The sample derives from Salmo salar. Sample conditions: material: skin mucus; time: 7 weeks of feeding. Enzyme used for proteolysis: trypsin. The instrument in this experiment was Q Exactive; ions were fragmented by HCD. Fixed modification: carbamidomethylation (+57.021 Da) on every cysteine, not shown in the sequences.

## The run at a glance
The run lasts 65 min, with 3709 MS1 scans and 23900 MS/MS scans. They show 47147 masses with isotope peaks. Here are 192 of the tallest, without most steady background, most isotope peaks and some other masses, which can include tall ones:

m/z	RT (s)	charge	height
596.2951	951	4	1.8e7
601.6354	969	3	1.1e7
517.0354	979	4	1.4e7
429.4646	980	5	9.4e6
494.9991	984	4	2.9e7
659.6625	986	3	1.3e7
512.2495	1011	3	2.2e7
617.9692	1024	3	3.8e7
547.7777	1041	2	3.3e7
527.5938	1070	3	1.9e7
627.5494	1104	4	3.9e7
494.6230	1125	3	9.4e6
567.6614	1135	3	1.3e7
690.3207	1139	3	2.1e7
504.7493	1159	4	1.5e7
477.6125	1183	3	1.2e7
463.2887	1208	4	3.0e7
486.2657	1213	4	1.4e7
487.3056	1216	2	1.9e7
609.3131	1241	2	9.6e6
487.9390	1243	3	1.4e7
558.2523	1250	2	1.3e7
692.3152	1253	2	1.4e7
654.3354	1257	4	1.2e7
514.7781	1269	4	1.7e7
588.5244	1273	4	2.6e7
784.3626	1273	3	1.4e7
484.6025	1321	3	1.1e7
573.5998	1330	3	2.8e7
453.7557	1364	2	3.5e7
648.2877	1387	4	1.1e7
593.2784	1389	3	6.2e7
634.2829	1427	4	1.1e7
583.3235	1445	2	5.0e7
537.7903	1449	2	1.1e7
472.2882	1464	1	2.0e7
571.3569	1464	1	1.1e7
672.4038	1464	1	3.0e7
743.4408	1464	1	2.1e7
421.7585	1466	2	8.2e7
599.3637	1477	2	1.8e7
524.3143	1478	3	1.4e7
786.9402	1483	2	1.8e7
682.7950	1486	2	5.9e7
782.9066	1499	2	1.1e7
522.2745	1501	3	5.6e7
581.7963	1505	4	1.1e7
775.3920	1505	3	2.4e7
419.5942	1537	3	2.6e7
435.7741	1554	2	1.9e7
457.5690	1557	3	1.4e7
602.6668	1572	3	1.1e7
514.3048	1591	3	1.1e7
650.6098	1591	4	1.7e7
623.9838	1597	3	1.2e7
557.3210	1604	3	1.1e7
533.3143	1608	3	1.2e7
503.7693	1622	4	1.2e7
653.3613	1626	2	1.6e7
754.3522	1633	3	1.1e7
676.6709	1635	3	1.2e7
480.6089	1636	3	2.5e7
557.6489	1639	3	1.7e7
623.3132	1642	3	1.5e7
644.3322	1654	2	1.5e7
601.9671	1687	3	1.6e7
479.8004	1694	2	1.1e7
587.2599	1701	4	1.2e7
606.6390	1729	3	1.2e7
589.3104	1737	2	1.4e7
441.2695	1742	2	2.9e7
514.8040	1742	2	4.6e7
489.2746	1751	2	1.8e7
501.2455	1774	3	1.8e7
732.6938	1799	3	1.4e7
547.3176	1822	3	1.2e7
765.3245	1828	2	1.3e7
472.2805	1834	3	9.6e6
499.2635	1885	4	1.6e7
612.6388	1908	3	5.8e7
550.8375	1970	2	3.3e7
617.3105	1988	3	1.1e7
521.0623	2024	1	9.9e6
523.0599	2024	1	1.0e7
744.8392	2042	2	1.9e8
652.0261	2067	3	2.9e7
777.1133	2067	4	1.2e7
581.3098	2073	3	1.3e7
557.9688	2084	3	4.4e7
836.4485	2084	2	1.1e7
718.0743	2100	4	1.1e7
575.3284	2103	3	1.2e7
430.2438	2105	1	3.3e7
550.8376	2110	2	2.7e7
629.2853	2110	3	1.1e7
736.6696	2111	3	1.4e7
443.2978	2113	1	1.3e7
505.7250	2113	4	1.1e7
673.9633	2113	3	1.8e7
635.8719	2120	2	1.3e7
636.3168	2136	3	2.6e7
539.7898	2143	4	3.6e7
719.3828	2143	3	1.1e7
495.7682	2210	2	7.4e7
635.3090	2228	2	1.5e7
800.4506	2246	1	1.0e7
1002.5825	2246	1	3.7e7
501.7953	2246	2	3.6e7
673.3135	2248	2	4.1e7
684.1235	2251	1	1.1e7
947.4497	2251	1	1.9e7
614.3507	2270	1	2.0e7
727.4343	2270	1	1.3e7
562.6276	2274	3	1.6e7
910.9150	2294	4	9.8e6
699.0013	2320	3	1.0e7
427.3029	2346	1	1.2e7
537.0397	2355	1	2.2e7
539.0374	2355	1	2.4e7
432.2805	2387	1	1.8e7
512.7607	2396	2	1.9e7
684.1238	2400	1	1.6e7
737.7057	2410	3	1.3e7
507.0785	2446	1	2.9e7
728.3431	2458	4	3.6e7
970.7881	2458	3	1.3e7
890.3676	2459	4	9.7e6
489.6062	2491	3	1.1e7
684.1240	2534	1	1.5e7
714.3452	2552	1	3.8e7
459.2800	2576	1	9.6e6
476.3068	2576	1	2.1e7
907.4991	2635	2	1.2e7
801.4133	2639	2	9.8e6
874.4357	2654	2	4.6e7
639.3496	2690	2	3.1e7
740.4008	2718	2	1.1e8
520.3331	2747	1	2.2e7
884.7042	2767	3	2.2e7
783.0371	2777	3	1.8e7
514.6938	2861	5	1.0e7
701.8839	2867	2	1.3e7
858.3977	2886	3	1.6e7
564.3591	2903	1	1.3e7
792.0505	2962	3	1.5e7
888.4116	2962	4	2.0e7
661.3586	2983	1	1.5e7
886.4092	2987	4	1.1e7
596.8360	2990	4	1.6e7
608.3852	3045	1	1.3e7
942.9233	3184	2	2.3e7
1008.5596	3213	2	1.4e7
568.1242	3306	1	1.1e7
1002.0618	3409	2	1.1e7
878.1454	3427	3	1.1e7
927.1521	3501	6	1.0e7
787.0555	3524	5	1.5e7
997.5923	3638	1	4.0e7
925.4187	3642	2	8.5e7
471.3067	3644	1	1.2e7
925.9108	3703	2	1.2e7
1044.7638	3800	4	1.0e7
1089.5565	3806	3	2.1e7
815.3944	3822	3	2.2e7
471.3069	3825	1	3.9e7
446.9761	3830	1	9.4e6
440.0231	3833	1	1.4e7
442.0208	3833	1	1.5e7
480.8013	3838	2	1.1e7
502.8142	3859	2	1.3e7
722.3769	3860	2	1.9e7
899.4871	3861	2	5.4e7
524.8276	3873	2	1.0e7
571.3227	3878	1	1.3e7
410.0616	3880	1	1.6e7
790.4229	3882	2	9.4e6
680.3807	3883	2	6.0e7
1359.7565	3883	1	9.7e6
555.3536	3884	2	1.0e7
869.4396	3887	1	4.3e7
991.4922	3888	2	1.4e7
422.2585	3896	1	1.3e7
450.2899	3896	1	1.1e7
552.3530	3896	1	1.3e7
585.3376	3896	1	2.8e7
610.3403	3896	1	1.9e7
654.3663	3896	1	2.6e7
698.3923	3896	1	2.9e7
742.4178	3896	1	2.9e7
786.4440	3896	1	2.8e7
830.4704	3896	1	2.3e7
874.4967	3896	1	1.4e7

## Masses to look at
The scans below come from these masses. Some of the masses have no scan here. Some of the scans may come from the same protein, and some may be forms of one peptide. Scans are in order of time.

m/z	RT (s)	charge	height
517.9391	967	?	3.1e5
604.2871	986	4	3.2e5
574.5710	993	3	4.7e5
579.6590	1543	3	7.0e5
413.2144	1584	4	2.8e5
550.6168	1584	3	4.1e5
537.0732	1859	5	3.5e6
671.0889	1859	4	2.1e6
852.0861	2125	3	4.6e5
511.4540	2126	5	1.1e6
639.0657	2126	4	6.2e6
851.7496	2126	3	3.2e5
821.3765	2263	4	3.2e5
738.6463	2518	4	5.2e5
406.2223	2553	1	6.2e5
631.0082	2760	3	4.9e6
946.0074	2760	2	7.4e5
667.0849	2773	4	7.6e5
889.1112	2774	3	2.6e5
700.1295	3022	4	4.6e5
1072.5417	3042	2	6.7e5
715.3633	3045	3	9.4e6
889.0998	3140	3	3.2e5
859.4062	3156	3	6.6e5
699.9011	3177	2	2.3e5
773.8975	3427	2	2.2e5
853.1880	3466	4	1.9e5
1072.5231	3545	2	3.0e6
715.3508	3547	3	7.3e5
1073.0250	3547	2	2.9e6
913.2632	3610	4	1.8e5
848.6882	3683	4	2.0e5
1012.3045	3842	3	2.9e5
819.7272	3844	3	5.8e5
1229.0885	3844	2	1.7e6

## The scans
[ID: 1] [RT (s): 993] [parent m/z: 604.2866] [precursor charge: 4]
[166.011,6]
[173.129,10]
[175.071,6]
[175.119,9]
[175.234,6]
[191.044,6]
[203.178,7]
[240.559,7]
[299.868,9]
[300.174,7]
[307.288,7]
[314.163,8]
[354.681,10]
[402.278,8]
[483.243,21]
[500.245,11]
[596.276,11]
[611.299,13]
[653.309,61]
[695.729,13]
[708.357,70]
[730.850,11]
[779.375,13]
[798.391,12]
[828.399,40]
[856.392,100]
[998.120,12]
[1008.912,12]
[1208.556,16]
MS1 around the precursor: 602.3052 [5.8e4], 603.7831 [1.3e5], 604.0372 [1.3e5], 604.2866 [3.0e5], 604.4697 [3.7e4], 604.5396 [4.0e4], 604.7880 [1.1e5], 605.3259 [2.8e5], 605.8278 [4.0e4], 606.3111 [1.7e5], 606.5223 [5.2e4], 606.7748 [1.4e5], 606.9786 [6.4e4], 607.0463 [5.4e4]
Top candidate: unknown

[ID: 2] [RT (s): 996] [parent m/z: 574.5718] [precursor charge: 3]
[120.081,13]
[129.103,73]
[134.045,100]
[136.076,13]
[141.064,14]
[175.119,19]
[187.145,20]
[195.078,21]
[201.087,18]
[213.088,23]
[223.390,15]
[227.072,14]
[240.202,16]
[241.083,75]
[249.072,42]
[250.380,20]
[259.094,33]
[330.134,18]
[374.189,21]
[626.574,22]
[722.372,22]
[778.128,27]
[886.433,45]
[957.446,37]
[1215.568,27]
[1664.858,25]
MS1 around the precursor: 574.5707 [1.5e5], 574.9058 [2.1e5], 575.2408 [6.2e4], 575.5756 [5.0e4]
Top candidate: KRDLDEEAEEEEDD
Reliability: probable
From: Acidic leucine-rich nuclear phosphoprotein 32 family member (LOC106587733, A0ABM3E103)
Interpreted peaks: y1 +D at 134.045; y2 +D at 249.072; b7 at 886.433; b10 +AEE at 1215.568

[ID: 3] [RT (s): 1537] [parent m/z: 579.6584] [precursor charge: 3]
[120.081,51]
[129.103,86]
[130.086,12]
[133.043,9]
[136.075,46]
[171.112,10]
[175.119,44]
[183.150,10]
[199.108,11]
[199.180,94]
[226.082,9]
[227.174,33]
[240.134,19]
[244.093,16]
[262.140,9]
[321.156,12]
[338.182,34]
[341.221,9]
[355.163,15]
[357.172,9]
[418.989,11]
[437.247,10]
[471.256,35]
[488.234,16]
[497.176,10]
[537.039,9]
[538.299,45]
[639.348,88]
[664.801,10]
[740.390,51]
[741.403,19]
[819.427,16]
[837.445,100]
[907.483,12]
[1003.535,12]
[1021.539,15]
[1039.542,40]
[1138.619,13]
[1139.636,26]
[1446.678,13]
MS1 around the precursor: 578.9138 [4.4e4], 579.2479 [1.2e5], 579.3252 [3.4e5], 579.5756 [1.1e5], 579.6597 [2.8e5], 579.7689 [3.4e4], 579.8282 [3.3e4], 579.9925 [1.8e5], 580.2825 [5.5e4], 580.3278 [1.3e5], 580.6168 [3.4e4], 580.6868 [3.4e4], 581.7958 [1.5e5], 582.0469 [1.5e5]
Top candidate: ILNEKVTTPTTTVYR picked at isotope +1
Reliability: confident
From: threonine--tRNA ligase (LOC106595073, A0ABM3EB48)
Interpreted peaks: y1 +R at 175.119; y2 +Y at 338.182; y3 +V at 437.247; y4 +T at 538.299; y5 +T at 639.348; y6 +T at 740.390; y7 +P at 837.445; y9 +TT at 1039.542; y10 +V at 1138.619; b2 +IL at 227.174; b3 +N at 341.221; y2-NH3 at 321.156; y7-H2O at 819.427; y9-H2O at 1021.539; a2 at 199.180; internal TP-CO at 171.112; internal TP at 199.108; internal NE-H2O at 226.082; internal NE at 244.093; internal NEKV at 471.256; immonium Y at 136.075

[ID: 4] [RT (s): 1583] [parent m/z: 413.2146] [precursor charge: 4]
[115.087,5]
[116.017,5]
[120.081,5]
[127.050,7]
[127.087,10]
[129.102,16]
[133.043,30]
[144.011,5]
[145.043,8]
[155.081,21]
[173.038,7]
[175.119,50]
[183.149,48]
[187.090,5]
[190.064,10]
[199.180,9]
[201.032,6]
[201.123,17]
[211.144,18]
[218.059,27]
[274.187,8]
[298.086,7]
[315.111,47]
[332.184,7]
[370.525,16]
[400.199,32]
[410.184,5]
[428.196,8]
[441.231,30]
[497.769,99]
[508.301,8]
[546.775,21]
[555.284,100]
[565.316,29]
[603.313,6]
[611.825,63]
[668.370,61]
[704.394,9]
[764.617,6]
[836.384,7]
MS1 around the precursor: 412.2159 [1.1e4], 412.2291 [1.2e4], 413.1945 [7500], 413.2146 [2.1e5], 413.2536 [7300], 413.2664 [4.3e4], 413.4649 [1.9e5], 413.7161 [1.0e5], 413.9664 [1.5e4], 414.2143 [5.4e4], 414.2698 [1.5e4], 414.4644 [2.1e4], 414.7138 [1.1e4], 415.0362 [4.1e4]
Top candidate: CGPLIDLCRGPHVR
Reliability: confident
From: threonine--tRNA ligase (LOC106595073, A0ABM3EB48)
Interpreted peaks: y1 +R at 175.119; y2 +V at 274.187; y4 +PH at 508.301; y5 +G at 565.316; y7^2 +CR at 441.231; y8^2 +L at 497.769; y8^3 at 332.184; y9^2 +D at 555.284; y9^3 at 370.525; y10^2 +I at 611.825; y11^2 +L at 668.370; b2 +CG at 218.059; b3 +P at 315.111; b4 +L at 428.196; y6-NH3 at 704.394; y9-NH3^2 at 546.775; y10-NH3^2 at 603.313; b4-H2O at 410.184; a1 at 133.043; a2 at 190.064; a4 at 400.199; internal GP-CO at 127.087; internal GP at 155.081; internal PL-CO at 183.149; internal PL at 211.144

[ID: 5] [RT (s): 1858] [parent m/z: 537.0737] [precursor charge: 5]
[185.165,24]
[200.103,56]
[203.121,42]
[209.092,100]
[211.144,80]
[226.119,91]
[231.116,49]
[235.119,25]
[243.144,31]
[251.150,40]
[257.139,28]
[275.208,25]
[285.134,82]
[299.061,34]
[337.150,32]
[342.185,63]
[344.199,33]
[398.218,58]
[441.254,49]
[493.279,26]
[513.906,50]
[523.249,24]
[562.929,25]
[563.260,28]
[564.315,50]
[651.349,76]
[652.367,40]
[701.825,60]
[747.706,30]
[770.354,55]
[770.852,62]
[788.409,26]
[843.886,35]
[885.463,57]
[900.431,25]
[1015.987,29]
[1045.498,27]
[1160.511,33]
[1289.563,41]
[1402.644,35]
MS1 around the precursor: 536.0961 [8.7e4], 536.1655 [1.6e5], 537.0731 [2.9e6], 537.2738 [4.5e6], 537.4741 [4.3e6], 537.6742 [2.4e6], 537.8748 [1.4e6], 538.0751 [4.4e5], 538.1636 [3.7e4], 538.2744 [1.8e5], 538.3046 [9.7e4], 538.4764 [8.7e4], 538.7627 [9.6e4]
Top candidate: AQNKPLMVIFHLEDCPHSASMKK
Reliability: confident
From: Anterior gradient protein 2 homolog (AGR2, B5X5B5)
Interpreted peaks: y2 +KK at 275.208; y4 +SM at 493.279; y5 +A at 564.315; y6 +S at 651.349; y7 +H at 788.409; y8 +P at 885.463; y9 +C at 1045.498; y9^2 at 523.249; y10 +D at 1160.511; y11 +E at 1289.563; y12 +L at 1402.644; y12^2 at 701.825; y13^2 +H at 770.354; y13^3 at 513.906; y14^2 +F at 843.886; y14^3 at 562.929; y15^2 +I at 900.431; b2 +AQ at 200.103; b6 at 652.367; b17^2 at 1015.987; internal MV-CO at 203.121; internal PL at 211.144; internal MV at 231.116; internal PH at 235.119; internal NK at 243.144; internal HL at 251.150; internal FH-CO at 257.139; internal FH at 285.134; internal PLM at 342.185; internal LMV at 344.199; internal IFH at 398.218; internal PLMV at 441.254; y14^3+i at 563.260; y13^2+i at 770.852

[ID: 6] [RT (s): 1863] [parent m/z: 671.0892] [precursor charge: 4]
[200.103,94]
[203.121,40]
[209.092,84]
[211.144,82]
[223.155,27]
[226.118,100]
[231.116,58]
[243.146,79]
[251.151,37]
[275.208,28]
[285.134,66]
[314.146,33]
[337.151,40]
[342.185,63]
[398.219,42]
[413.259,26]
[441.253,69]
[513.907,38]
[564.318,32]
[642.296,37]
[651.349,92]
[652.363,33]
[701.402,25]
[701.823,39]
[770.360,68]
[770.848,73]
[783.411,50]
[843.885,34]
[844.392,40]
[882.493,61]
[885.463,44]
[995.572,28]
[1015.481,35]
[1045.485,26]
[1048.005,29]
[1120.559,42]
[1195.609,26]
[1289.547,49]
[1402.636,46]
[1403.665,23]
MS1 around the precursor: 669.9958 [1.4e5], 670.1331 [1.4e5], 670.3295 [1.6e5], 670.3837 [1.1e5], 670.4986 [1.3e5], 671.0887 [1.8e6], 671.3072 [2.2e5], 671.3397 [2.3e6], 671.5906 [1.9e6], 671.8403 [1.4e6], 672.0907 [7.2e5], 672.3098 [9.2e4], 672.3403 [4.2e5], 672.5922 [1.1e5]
The same neutral mass as scan 5, at another charge and at about the same time. Shared peaks include that scan's y8, y9, y11, y12, y12^2, y13^2, y13^3 and y14^2.
Top candidate: AQNKPLMVIFHLEDCPHSASMKK
Reliability: confident
From: Anterior gradient protein 2 homolog (AGR2, B5X5B5)
Interpreted peaks: y2 +KK at 275.208; y5 +ASM at 564.318; y6 +S at 651.349; y8 +PH at 885.463; y9 +C at 1045.485; y11 +ED at 1289.547; y12 +L at 1402.636; y12^2 at 701.823; y13^2 +H at 770.360; y13^3 at 513.907; y14^2 +F at 843.885; y17^2 +MVI at 1015.481; y19^2 +PL at 1120.559; b2 +AQ at 200.103; b3 +N at 314.146; b7 at 783.411; b8 +V at 882.493; b9 +I at 995.572; internal MV-CO at 203.121; internal PL at 211.144; internal HL-CO at 223.155; internal MV at 231.116; internal NK at 243.146; internal HL at 251.151; internal FH at 285.134; internal PLM at 342.185; internal IFH at 398.219; internal PLMV at 441.253; internal PLMVIF at 701.402; y14^2+i at 844.392

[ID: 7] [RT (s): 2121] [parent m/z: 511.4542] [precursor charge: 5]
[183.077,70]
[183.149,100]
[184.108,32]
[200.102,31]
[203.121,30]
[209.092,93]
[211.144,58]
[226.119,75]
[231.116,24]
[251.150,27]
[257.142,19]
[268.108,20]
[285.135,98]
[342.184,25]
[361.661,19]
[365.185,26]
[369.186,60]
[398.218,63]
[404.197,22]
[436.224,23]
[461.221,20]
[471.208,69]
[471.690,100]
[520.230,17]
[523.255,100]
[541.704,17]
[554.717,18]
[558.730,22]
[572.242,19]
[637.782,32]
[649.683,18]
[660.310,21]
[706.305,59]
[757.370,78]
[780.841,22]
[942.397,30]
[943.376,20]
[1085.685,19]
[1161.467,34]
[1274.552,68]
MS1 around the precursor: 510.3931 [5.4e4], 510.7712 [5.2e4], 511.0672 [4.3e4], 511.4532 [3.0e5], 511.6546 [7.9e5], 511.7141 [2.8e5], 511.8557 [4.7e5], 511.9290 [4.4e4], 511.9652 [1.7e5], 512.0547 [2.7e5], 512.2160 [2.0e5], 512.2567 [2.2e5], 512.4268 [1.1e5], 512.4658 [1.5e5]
Against scan 6, the neutral mass is about 128.09 Da lighter. The peaks in common include that scan's b2. Shifted by that mass: that scan's y5 to 436.224 (y4 here), y6 to 523.255 (y5 here), y8 to 757.370 (y7 here), y11 to 1161.467 (y10 here), y12 to 1274.552 (y11 here).
Top candidate: AQNKPLMVIFHLEDCPHSASMK
Reliability: probable
From: Anterior gradient protein 2 homolog (AGR2, B5X5B5)
Interpreted peaks: y3 +SMK at 365.185; y4 +A at 436.224; y5 +S at 523.255; y6 +H at 660.310; y7 +P at 757.370; y10 +EDC at 1161.467; y11 +L at 1274.552; y11^2 at 637.782; y12^2 +H at 706.305; y12^3 at 471.208; y13^3 +F at 520.230; b2 +AQ at 200.102; b2-NH3 at 183.077; internal PLM at 342.184; internal IFH at 398.218

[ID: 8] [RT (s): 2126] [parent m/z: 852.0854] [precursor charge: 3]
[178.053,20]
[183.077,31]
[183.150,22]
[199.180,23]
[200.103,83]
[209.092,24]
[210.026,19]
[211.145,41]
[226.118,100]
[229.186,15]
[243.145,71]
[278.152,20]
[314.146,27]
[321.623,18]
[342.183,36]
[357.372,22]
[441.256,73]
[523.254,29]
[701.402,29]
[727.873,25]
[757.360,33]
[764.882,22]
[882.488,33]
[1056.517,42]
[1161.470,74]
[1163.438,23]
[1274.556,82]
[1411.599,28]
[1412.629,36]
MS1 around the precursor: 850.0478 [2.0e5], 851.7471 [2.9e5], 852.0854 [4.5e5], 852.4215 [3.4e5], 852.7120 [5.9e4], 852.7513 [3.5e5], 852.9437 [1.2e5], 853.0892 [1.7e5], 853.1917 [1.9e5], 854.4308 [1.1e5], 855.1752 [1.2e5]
Top candidate: AQNKPLMVIFHLEDCPHSASMK picked at isotope +1
Reliability: probable
From: Anterior gradient protein 2 homolog (AGR2, B5X5B5)
Interpreted peaks: y2 +MK at 278.152; y5 +SAS at 523.254; y7 +PH at 757.360; y10 +EDC at 1161.470; y11 +L at 1274.556; y12 +H at 1411.599; y18^2 at 1056.517; b2 +AQ at 200.103; b3 +N at 314.146; b8 at 882.488; b2-NH3 at 183.077; internal PL-CO at 183.150; internal PL at 211.145; internal NK at 243.145; internal PLM at 342.183; internal PLMV at 441.256; internal PLMVIF at 701.402

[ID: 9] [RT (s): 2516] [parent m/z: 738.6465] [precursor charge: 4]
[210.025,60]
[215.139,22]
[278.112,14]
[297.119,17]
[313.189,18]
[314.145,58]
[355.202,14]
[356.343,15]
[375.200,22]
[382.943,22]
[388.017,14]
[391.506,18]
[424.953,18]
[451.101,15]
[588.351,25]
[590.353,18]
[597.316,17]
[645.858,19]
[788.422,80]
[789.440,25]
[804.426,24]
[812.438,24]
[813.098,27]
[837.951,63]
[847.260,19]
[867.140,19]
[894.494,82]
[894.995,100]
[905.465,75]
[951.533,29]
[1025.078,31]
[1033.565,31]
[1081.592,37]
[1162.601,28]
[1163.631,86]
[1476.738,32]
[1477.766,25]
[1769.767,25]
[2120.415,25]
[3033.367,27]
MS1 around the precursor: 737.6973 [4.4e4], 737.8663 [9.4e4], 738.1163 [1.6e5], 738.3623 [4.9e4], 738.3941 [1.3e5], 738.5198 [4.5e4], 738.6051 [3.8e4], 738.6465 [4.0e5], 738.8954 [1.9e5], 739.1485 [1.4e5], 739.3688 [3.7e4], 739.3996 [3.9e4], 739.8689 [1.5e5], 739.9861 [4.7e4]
Top candidate: NAQLAQYNFILVVGEKEKTSETVNVR picked at isotope +1
Reliability: probable
From: threonine--tRNA ligase (LOC106595073, A0ABM3EB48)
Interpreted peaks: y5 at 588.351; y7 +SE at 804.426; y8 +T at 905.465; y9 +K at 1033.565; y10 +E at 1162.601; y11^2 +K at 645.858; y13 +GE at 1476.738; y14^2 +V at 788.422; y15^2 +V at 837.951; y16^2 +L at 894.494; y19^2 +NFI at 1081.592; b3 +NAQ at 314.145; b16^2 at 894.995; b3-NH3 at 297.119; internal YN at 278.112; internal AQL at 313.189; internal NFI at 375.200

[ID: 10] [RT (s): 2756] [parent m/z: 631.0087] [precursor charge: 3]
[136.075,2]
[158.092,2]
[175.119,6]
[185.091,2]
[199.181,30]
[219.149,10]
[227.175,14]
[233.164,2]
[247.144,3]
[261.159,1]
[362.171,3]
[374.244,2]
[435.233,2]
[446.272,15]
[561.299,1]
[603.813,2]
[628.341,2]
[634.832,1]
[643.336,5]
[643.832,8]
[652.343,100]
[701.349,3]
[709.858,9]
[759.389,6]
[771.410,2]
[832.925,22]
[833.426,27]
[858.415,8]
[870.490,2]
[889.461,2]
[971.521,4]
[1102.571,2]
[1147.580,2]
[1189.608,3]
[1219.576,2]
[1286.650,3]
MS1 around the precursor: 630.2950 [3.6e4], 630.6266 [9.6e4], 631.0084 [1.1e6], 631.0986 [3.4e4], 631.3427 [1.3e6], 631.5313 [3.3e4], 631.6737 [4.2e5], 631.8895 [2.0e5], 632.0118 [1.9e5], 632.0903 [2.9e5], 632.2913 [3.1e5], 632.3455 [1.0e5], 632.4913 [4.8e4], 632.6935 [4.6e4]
Top candidate: IIFVDPSMTVRADITGR
Reliability: confident
From: Anterior gradient protein 2 homolog (AGR2, B5X5B5)
Interpreted peaks: y1 +R at 175.119; y4 +ITG at 446.272; y5 +D at 561.299; y11^2 at 603.813; y12^2 +P at 652.343; y13^2 +D at 709.858; y14^2 +V at 759.389; y15^2 +F at 832.925; y16^2 +I at 889.461; b2 +II at 227.175; b3 +F at 374.244; y1-NH3 at 158.092; y7-NH3 at 771.410; y9-NH3 at 971.521; y10-NH3 at 1102.571; y11-NH3 at 1189.608; y12-NH3 at 1286.650; y12-H2O^2 at 643.336; y12-NH3^2 at 643.832; y13-NH3^2 at 701.349; a2 at 199.181; internal PS at 185.091; internal FV-CO at 219.149; internal IF-CO at 233.164; internal FV at 247.144; internal IF at 261.159; internal FVD at 362.171; y15^2+i at 833.426

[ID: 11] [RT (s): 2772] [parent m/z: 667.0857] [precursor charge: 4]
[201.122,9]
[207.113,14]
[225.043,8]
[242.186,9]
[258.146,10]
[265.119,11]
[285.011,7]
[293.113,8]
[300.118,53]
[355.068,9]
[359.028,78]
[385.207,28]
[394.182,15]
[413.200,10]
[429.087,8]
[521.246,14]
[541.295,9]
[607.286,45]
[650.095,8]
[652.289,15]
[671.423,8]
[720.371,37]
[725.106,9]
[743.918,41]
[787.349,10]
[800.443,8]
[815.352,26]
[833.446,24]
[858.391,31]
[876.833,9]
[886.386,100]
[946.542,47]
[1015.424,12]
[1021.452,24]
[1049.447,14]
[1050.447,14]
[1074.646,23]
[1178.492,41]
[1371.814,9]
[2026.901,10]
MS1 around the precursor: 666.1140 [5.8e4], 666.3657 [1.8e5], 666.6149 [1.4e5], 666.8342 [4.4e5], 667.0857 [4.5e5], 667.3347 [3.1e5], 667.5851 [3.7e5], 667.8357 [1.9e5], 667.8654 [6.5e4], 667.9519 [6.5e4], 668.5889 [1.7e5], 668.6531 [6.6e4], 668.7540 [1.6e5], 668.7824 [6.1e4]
Top candidate: YSNRMYAYEPSDIKLLLSNMQK picked at isotope +1
Reliability: confident
From: Anterior gradient protein 2 homolog (AGR2, B5X5B5)
Interpreted peaks: y5 at 607.286; y6 +L at 720.371; y7 +L at 833.446; y8 +L at 946.542; y13^2 at 743.918; b4 at 521.246; b5 +M at 652.289; b6 +Y at 815.352; b7 +A at 886.386; b8 +Y at 1049.447; b9 +E at 1178.492; y2-NH3 at 258.146; a7 at 858.391; a8 at 1021.452; internal LS at 201.122; internal IK at 242.186; internal YE-CO at 265.119; internal YE at 293.113; internal PSD at 300.118; internal PSDI at 413.200; internal PSDIK at 541.295; b8+i at 1050.447

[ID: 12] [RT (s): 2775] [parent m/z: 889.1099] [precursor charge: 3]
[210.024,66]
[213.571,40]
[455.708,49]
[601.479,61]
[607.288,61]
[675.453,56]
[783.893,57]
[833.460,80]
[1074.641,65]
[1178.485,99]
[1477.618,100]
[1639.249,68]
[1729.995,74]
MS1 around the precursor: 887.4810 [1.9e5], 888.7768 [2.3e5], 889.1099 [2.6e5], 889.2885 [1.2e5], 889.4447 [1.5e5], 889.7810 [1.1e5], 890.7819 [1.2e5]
Top candidate: YSNRMYAYEPSDIKLLLSNMQK picked at isotope +1
Reliability: possible
From: Anterior gradient protein 2 homolog (AGR2, B5X5B5), if the peptide is right
Interpreted peaks: y5 at 607.288; y7 +LL at 833.460; y9 +KL at 1074.641; b9 at 1178.485; b12 +PSD at 1477.618

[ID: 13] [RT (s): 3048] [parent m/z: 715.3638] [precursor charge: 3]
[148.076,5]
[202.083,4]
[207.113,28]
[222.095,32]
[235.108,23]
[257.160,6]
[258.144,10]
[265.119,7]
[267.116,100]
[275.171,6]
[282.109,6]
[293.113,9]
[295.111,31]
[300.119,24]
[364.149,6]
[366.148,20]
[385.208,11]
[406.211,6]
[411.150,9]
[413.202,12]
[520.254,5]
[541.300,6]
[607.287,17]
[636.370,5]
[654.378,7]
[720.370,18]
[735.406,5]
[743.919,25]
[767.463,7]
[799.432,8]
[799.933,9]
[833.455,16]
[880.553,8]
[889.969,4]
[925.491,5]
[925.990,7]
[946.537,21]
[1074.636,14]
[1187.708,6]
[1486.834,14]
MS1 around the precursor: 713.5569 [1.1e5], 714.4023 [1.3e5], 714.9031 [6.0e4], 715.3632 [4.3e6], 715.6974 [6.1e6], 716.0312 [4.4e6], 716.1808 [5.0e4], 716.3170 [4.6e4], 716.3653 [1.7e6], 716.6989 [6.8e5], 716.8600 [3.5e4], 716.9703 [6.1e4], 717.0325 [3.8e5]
Top candidate: MYAYEPSDIKLLLSNMQK
Reliability: confident
From: Anterior gradient protein 2 homolog (AGR2, B5X5B5)
Interpreted peaks: y2 +QK at 275.171; y3 +M at 406.211; y4 +N at 520.254; y5 +S at 607.287; y6 +L at 720.370; y7 +L at 833.455; y8 +L at 946.537; y9 +K at 1074.636; y10 +I at 1187.708; y13 +PSD at 1486.834; y13^2 at 743.919; y15^2 +YE at 889.969; y16^2 +A at 925.491; b2 +MY at 295.111; b3 +A at 366.148; y2-H2O at 257.160; y2-NH3 at 258.144; y13-NH3^2 at 735.406; y14-H2O^2 at 799.432; y14-NH3^2 at 799.933; a2 at 267.116; internal SN at 202.083; internal YA-CO at 207.113; internal YA at 235.108; internal YE-CO at 265.119; internal PSD-H2O at 282.109; internal YE at 293.113; internal PSD at 300.119; internal AYE at 364.149; internal PSDI at 413.202; internal PSDIK at 541.300; internal PSDIKL at 654.378; y16^2+i at 925.990

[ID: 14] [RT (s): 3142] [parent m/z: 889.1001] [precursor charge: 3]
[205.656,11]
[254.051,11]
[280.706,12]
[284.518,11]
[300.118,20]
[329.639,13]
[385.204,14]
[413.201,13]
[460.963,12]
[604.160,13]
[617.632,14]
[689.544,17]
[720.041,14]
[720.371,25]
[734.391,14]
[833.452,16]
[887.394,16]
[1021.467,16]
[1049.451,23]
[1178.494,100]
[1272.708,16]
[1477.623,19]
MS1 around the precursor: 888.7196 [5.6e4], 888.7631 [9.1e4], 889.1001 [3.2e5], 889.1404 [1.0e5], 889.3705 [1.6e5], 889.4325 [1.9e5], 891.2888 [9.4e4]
Top candidate: YSNRMYAYEPSDIQLLLSNMQK picked at isotope +1
Reliability: possible
From: a variant or close relative of Anterior gradient protein 2 homolog (AGR2, B5X5B5), if the peptide is right
Interpreted peaks: y6 at 720.371; y7 +L at 833.452; b8 at 1049.451; b9 +E at 1178.494; internal PSD at 300.118; internal PSDI at 413.201

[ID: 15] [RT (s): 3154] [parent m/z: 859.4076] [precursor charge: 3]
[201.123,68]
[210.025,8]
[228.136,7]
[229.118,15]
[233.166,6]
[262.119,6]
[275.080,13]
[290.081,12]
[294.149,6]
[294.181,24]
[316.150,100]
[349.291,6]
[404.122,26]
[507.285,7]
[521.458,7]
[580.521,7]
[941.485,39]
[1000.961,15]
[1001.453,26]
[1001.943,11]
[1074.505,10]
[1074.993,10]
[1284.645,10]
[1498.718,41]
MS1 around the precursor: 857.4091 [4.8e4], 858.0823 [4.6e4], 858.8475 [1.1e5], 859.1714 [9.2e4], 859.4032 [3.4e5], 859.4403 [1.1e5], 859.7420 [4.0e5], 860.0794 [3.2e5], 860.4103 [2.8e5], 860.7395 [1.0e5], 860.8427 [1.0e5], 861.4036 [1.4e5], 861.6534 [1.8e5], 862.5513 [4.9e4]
Top candidate: SLDLFNCEVTNLNDYRDNVFK
Reliability: probable
From: Acidic leucine-rich nuclear phosphoprotein 32 family member (LOC106587733, A0ABM3E103)
Interpreted peaks: y2 +FK at 294.181; y4 +NV at 507.285; y7 +YRD at 941.485; y12 at 1498.718; y16^2 at 1000.961; y17^2 +F at 1074.505; b2 +SL at 201.123; b3 +D at 316.150; internal NL at 228.136; internal LD at 229.118; internal FN at 262.119; internal NC at 275.080; internal CE at 290.081; internal NCE at 404.122

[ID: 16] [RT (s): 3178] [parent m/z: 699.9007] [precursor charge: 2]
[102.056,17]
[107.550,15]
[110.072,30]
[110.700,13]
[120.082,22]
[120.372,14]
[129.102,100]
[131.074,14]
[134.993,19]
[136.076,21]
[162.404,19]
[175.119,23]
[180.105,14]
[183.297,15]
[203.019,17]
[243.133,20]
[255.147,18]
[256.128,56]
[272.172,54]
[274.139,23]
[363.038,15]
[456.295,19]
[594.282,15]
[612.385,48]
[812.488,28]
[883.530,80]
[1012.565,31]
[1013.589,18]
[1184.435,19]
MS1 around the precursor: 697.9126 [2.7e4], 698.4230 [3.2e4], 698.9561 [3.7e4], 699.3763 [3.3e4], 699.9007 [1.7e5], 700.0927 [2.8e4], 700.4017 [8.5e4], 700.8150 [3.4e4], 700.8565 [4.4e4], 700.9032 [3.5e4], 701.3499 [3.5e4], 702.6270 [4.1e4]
Top candidate: SSVLEALSGVALPR
Reliability: confident
From: Interferon-induced GTP-binding protein Mx3 isoform X1 (LOC106612969, A0A1S3T0V5)
Interpreted peaks: y1 +R at 175.119; y2 +P at 272.172; y4 +AL at 456.295; y6 +GV at 612.385; y8 +LS at 812.488; y9 +A at 883.530; y10 +E at 1012.565; b3 +SSV at 274.139; y2-NH3 at 255.147; b3-H2O at 256.128; internal LE at 243.133; immonium E at 102.056

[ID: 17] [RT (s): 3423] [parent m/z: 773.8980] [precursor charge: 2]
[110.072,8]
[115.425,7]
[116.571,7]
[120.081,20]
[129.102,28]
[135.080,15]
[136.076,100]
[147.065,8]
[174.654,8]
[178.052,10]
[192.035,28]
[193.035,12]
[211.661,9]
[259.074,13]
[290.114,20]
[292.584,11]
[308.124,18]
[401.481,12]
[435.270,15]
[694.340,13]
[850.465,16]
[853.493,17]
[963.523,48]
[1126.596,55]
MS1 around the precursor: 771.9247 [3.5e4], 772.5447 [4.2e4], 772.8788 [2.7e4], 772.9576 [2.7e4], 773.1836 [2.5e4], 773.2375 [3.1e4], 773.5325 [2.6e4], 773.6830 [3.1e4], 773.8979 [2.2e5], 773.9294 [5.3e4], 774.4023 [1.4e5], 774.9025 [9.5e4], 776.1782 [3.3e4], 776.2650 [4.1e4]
Top candidate: GSYIYNSLVDFIR
Reliability: probable
From: threonine--tRNA ligase (LOC106595073, A0ABM3EB48)
Interpreted peaks: y3 +FIR at 435.270; y8 at 963.523; y9 +Y at 1126.596; b3 +GSY at 308.124; b3-H2O at 290.114; immonium F at 120.081; immonium Y at 136.076

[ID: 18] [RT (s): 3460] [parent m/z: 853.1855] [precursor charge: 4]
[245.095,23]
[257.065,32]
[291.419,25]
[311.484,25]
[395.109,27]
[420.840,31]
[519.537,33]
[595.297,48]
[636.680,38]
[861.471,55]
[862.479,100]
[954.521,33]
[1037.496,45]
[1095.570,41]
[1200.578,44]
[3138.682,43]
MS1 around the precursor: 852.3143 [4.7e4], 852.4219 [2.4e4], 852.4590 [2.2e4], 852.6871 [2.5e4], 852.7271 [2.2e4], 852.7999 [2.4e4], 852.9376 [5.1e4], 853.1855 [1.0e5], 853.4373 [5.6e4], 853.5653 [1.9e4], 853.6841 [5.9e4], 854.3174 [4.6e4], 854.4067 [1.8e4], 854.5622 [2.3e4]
Top candidate: RIPQTLSRGWGDQLIWAQTYEEALYWAR picked at isotope +2
Reliability: possible
Runners-up: RIPQTLSRGWGDQLIWAQ(+0.98)TYEEALYWAR picked at isotope +1 - unlikely
Either deamidation, or the instrument picked a heavier isotope.
From: Anterior gradient protein 2 homolog (AGR2, B5X5B5), if the peptide is right
Interpreted peaks under the best match: y4 at 595.297; y8 at 1037.496; y9 +Y at 1200.578; b15^2 at 861.471; b16^2 +W at 954.521; b16^3 at 636.680; b19-H2O^2 at 1095.570

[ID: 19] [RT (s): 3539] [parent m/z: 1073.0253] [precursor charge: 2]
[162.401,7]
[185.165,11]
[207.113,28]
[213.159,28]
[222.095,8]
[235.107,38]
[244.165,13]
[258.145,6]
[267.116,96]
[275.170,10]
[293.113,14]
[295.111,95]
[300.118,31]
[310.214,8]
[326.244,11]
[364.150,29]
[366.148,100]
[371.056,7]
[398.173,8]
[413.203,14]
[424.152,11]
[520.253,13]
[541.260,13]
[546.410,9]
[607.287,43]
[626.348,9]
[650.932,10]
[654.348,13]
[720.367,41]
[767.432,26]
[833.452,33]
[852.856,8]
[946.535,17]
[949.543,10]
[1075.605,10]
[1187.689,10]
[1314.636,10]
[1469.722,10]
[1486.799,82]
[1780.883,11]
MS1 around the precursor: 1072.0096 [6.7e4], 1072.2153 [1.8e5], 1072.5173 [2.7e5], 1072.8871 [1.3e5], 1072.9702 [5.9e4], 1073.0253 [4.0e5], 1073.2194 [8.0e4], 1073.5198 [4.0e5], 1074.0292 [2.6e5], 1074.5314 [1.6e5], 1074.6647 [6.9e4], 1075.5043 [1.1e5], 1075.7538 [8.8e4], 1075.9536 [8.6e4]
Top candidate: MYAYEPSDIQLLLSNMQK picked at isotope +1
Reliability: confident
From: a variant or close relative of Anterior gradient protein 2 homolog (AGR2, B5X5B5)
Interpreted peaks: y2 +QK at 275.170; y4 +NM at 520.253; y5 +S at 607.287; y6 +L at 720.367; y7 +L at 833.452; y8 +L at 946.535; y10 +IQ at 1187.689; y13 +PSD at 1486.799; b2 +MY at 295.111; b3 +A at 366.148; y2-NH3 at 258.145; a2 at 267.116; internal YA-CO at 207.113; internal YA at 235.107; internal YE at 293.113; internal PSD at 300.118; internal AYE at 364.150; internal YAY at 398.173; internal PSDI at 413.203; internal PSDIQ at 541.260; internal PSDIQL at 654.348

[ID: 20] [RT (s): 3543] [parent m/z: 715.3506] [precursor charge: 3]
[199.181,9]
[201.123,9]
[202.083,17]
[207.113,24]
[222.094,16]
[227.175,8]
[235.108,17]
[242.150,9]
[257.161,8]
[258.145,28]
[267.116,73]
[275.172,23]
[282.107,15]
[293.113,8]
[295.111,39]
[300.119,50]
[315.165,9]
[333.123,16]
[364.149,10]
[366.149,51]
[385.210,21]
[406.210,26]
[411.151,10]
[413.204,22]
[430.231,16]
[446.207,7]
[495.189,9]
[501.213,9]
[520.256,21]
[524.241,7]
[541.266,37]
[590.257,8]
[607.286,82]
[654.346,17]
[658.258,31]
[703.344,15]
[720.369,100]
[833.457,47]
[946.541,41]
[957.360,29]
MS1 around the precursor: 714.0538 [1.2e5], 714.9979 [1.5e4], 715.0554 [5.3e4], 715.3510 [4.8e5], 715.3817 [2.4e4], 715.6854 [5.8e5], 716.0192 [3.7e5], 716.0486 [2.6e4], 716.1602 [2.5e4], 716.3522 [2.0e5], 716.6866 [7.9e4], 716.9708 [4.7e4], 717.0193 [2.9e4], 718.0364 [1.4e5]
Top candidate: MYAYEPSDIQLLLSNMQK
Reliability: confident
From: a variant or close relative of Anterior gradient protein 2 homolog (AGR2, B5X5B5)
Interpreted peaks: y2 +QK at 275.172; y3 +M at 406.210; y4 +N at 520.256; y5 +S at 607.286; y6 +L at 720.369; y7 +L at 833.457; y8 +L at 946.541; b2 +MY at 295.111; b3 +A at 366.149; b5 +YE at 658.258; b8 +PSD at 957.360; y2-H2O at 257.161; y2-NH3 at 258.145; y5-NH3 at 590.257; y6-NH3 at 703.344; a2 at 267.116; internal LL-CO at 199.181; internal LS at 201.123; internal SN at 202.083; internal YA-CO at 207.113; internal LL at 227.175; internal YA at 235.108; internal IQ at 242.150; internal PSD-H2O at 282.107; internal YE at 293.113; internal PSD at 300.119; internal LSN at 315.165; internal SNM at 333.123; internal AYE at 364.149; internal PSDI at 413.204; internal LSNM at 446.207; internal PSDIQ at 541.266; internal PSDIQL at 654.346

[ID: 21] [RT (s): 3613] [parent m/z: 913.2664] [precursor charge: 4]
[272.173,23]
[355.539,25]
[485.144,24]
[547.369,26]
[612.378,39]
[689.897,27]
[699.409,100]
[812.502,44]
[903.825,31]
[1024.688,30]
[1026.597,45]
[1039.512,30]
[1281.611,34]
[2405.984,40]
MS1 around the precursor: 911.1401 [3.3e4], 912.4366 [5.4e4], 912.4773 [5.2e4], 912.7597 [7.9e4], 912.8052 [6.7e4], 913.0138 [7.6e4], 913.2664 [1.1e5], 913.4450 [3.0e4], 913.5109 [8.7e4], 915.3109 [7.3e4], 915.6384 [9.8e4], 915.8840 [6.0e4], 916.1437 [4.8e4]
Top candidate: SLGVEKDLALPAIAVIGDQSSGKSSVLEALSGVALPR picked at isotope +2
Reliability: possible
Interpreted peaks: y2 +PR at 272.173; y6 at 612.378; y7 +S at 699.409; y8 +L at 812.502; b10 at 1026.597; b14^2 at 689.897

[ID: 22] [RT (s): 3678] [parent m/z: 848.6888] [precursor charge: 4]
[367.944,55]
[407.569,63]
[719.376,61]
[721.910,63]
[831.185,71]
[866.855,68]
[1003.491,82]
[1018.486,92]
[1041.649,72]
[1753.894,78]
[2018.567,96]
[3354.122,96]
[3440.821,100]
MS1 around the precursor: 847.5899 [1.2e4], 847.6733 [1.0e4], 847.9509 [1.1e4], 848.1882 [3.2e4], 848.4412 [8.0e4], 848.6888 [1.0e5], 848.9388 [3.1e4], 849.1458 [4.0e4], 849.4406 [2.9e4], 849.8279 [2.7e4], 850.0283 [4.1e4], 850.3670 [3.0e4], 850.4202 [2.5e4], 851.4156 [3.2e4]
Top candidate: VLDEDFIILNLVYETTDKHLSPDGQYVPR picked at isotope +2
Reliability: possible
From: a variant or close relative of Anterior gradient protein 2 homolog (AGR2, B5X5B5), if the peptide is right
Interpreted peaks: y6 at 719.376; y9 +SPD at 1018.486; y17^2 at 1003.491

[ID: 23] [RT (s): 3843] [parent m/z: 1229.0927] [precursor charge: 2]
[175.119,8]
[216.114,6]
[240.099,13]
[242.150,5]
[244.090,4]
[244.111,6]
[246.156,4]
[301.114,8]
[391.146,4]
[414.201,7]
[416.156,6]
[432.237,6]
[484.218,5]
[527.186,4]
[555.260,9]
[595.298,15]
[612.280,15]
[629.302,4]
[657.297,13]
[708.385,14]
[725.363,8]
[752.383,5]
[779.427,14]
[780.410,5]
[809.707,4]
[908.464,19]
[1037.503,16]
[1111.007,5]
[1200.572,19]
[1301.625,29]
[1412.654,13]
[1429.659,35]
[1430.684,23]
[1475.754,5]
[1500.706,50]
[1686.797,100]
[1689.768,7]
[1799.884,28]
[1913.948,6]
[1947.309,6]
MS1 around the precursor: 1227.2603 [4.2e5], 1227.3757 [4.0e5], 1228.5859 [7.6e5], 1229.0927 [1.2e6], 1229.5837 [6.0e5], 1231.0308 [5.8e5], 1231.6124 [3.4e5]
Top candidate: GWGDQLIWAQTYEEALYWAR picked at isotope +1
Reliability: confident
From: Anterior gradient protein 2 homolog (AGR2, B5X5B5)
Interpreted peaks: y1 +R at 175.119; y2 +A at 246.156; y3 +W at 432.237; y4 +Y at 595.298; y5 +L at 708.385; y6 +A at 779.427; y7 +E at 908.464; y8 +E at 1037.503; y9 +Y at 1200.572; y10 +T at 1301.625; y11 +Q at 1429.659; y12 +A at 1500.706; y13 +W at 1686.797; y14 +I at 1799.884; b2 +GW at 244.111; b4 +GD at 416.156; b6 +QL at 657.297; y11-NH3 at 1412.654; b5-NH3 at 527.186; b7-H2O at 752.383; a2 at 216.114; a6 at 629.302; internal QL at 242.150; internal GDQ at 301.114; internal GDQL at 414.201

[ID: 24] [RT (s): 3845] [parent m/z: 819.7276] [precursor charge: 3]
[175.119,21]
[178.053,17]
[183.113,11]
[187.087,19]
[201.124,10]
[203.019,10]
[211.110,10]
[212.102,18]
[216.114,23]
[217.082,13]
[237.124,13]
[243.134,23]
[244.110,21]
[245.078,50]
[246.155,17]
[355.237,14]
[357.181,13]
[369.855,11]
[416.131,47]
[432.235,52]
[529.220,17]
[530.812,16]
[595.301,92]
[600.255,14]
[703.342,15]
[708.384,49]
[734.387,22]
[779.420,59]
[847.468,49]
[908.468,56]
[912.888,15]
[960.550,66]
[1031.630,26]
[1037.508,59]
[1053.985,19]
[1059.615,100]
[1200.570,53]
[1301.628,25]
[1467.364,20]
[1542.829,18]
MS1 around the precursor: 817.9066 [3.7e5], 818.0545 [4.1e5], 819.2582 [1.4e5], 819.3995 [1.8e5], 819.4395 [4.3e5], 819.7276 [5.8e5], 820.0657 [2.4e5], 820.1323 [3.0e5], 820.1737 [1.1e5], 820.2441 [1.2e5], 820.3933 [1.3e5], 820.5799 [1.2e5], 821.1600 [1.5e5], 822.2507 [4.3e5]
Top candidate: GWGDQLIWAQTYEEALYWAR picked at isotope +1
Reliability: confident
From: Anterior gradient protein 2 homolog (AGR2, B5X5B5)
Interpreted peaks: y1 +R at 175.119; y2 +A at 246.155; y3 +W at 432.235; y4 +Y at 595.301; y5 +L at 708.384; y6 +A at 779.420; y7 +E at 908.468; y8 +E at 1037.508; y9 +Y at 1200.570; y10 +T at 1301.628; b2 +GW at 244.110; a2 at 216.114; internal QLI at 355.237; internal DQL at 357.181

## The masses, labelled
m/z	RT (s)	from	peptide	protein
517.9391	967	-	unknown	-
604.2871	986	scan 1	unknown	-
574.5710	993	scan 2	KRDLDEEAEEEEDD	Acidic leucine-rich nuclear phosphoprotein 32 family member (A0ABM3E103)
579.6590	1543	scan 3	ILNEKVTTPTTTVYR picked at isotope +1	threonine--tRNA ligase (A0ABM3EB48)
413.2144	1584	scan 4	CGPLIDLCRGPHVR	threonine--tRNA ligase (A0ABM3EB48)
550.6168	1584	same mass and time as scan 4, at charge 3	CGPLIDLCRGPHVR	threonine--tRNA ligase (A0ABM3EB48)
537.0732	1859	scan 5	AQNKPLMVIFHLEDCPHSASMKK	AGR2
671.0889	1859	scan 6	AQNKPLMVIFHLEDCPHSASMKK	AGR2
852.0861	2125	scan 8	AQNKPLMVIFHLEDCPHSASMK picked at isotope +1	AGR2
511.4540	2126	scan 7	AQNKPLMVIFHLEDCPHSASMK	AGR2
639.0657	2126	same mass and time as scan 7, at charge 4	AQNKPLMVIFHLEDCPHSASMK	AGR2
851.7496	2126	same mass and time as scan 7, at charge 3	AQNKPLMVIFHLEDCPHSASMK	AGR2
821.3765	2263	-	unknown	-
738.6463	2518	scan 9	NAQLAQYNFILVVGEKEKTSETVNVR picked at isotope +1	threonine--tRNA ligase (A0ABM3EB48)
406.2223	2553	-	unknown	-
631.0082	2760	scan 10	IIFVDPSMTVRADITGR	AGR2
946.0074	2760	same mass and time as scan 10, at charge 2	IIFVDPSMTVRADITGR	AGR2
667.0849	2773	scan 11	YSNRMYAYEPSDIKLLLSNMQK picked at isotope +1	AGR2
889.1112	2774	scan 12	YSNRMYAYEPSDIKLLLSNMQK picked at isotope +1 (uncertain)	AGR2, if the peptide is right
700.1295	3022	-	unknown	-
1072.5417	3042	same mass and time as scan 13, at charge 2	MYAYEPSDIKLLLSNMQK	AGR2
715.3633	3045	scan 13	MYAYEPSDIKLLLSNMQK	AGR2
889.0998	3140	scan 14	YSNRMYAYEPSDIQLLLSNMQK picked at isotope +1 (uncertain)	a variant or close relative of AGR2, if the peptide is right
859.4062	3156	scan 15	SLDLFNCEVTNLNDYRDNVFK	Acidic leucine-rich nuclear phosphoprotein 32 family member (A0ABM3E103)
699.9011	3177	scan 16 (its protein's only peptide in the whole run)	SSVLEALSGVALPR	Interferon-induced GTP-binding protein Mx3 isoform X1 (A0A1S3T0V5) (rests on one peptide)
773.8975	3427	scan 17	GSYIYNSLVDFIR	threonine--tRNA ligase (A0ABM3EB48)
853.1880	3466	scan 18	RIPQTLSRGWGDQLIWAQTYEEALYWAR picked at isotope +2 (only a guess)	AGR2, if the peptide is right
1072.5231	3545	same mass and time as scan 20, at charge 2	MYAYEPSDIQLLLSNMQK	a variant or close relative of AGR2
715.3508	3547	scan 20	MYAYEPSDIQLLLSNMQK	a variant or close relative of AGR2
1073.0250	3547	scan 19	MYAYEPSDIQLLLSNMQK picked at isotope +1	a variant or close relative of AGR2
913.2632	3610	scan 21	SLGVEKDLALPAIAVIGDQSSGKSSVLEALSGVALPR picked at isotope +2 (uncertain)	-
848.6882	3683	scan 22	VLDEDFIILNLVYETTDKHLSPDGQYVPR picked at isotope +2 (uncertain)	a variant or close relative of AGR2, if the peptide is right
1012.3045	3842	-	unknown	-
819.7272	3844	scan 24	GWGDQLIWAQTYEEALYWAR picked at isotope +1	AGR2
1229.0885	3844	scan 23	GWGDQLIWAQTYEEALYWAR picked at isotope +1	AGR2

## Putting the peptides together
- Scans 2 and 15: 2 peptides of Acidic leucine-rich nuclear phosphoprotein 32 family member (LOC106587733, A0ABM3E103). These scans cover residues 143-163 and 263-276 of its 276 residues.
- Scans 3, 4, 9 and 17: 4 peptides of threonine--tRNA ligase (LOC106595073, A0ABM3EB48). These scans cover residues 238-266, 348-360 and 663-688 of its 722 residues.
- Scans 5, 6, 7, 8, 10, 11, 13, 19, 20, 23 and 24: 7 peptides of Anterior gradient protein 2 homolog (AGR2, B5X5B5) or of its close relatives. Scans 12, 14, 18 and 22 may belong here too.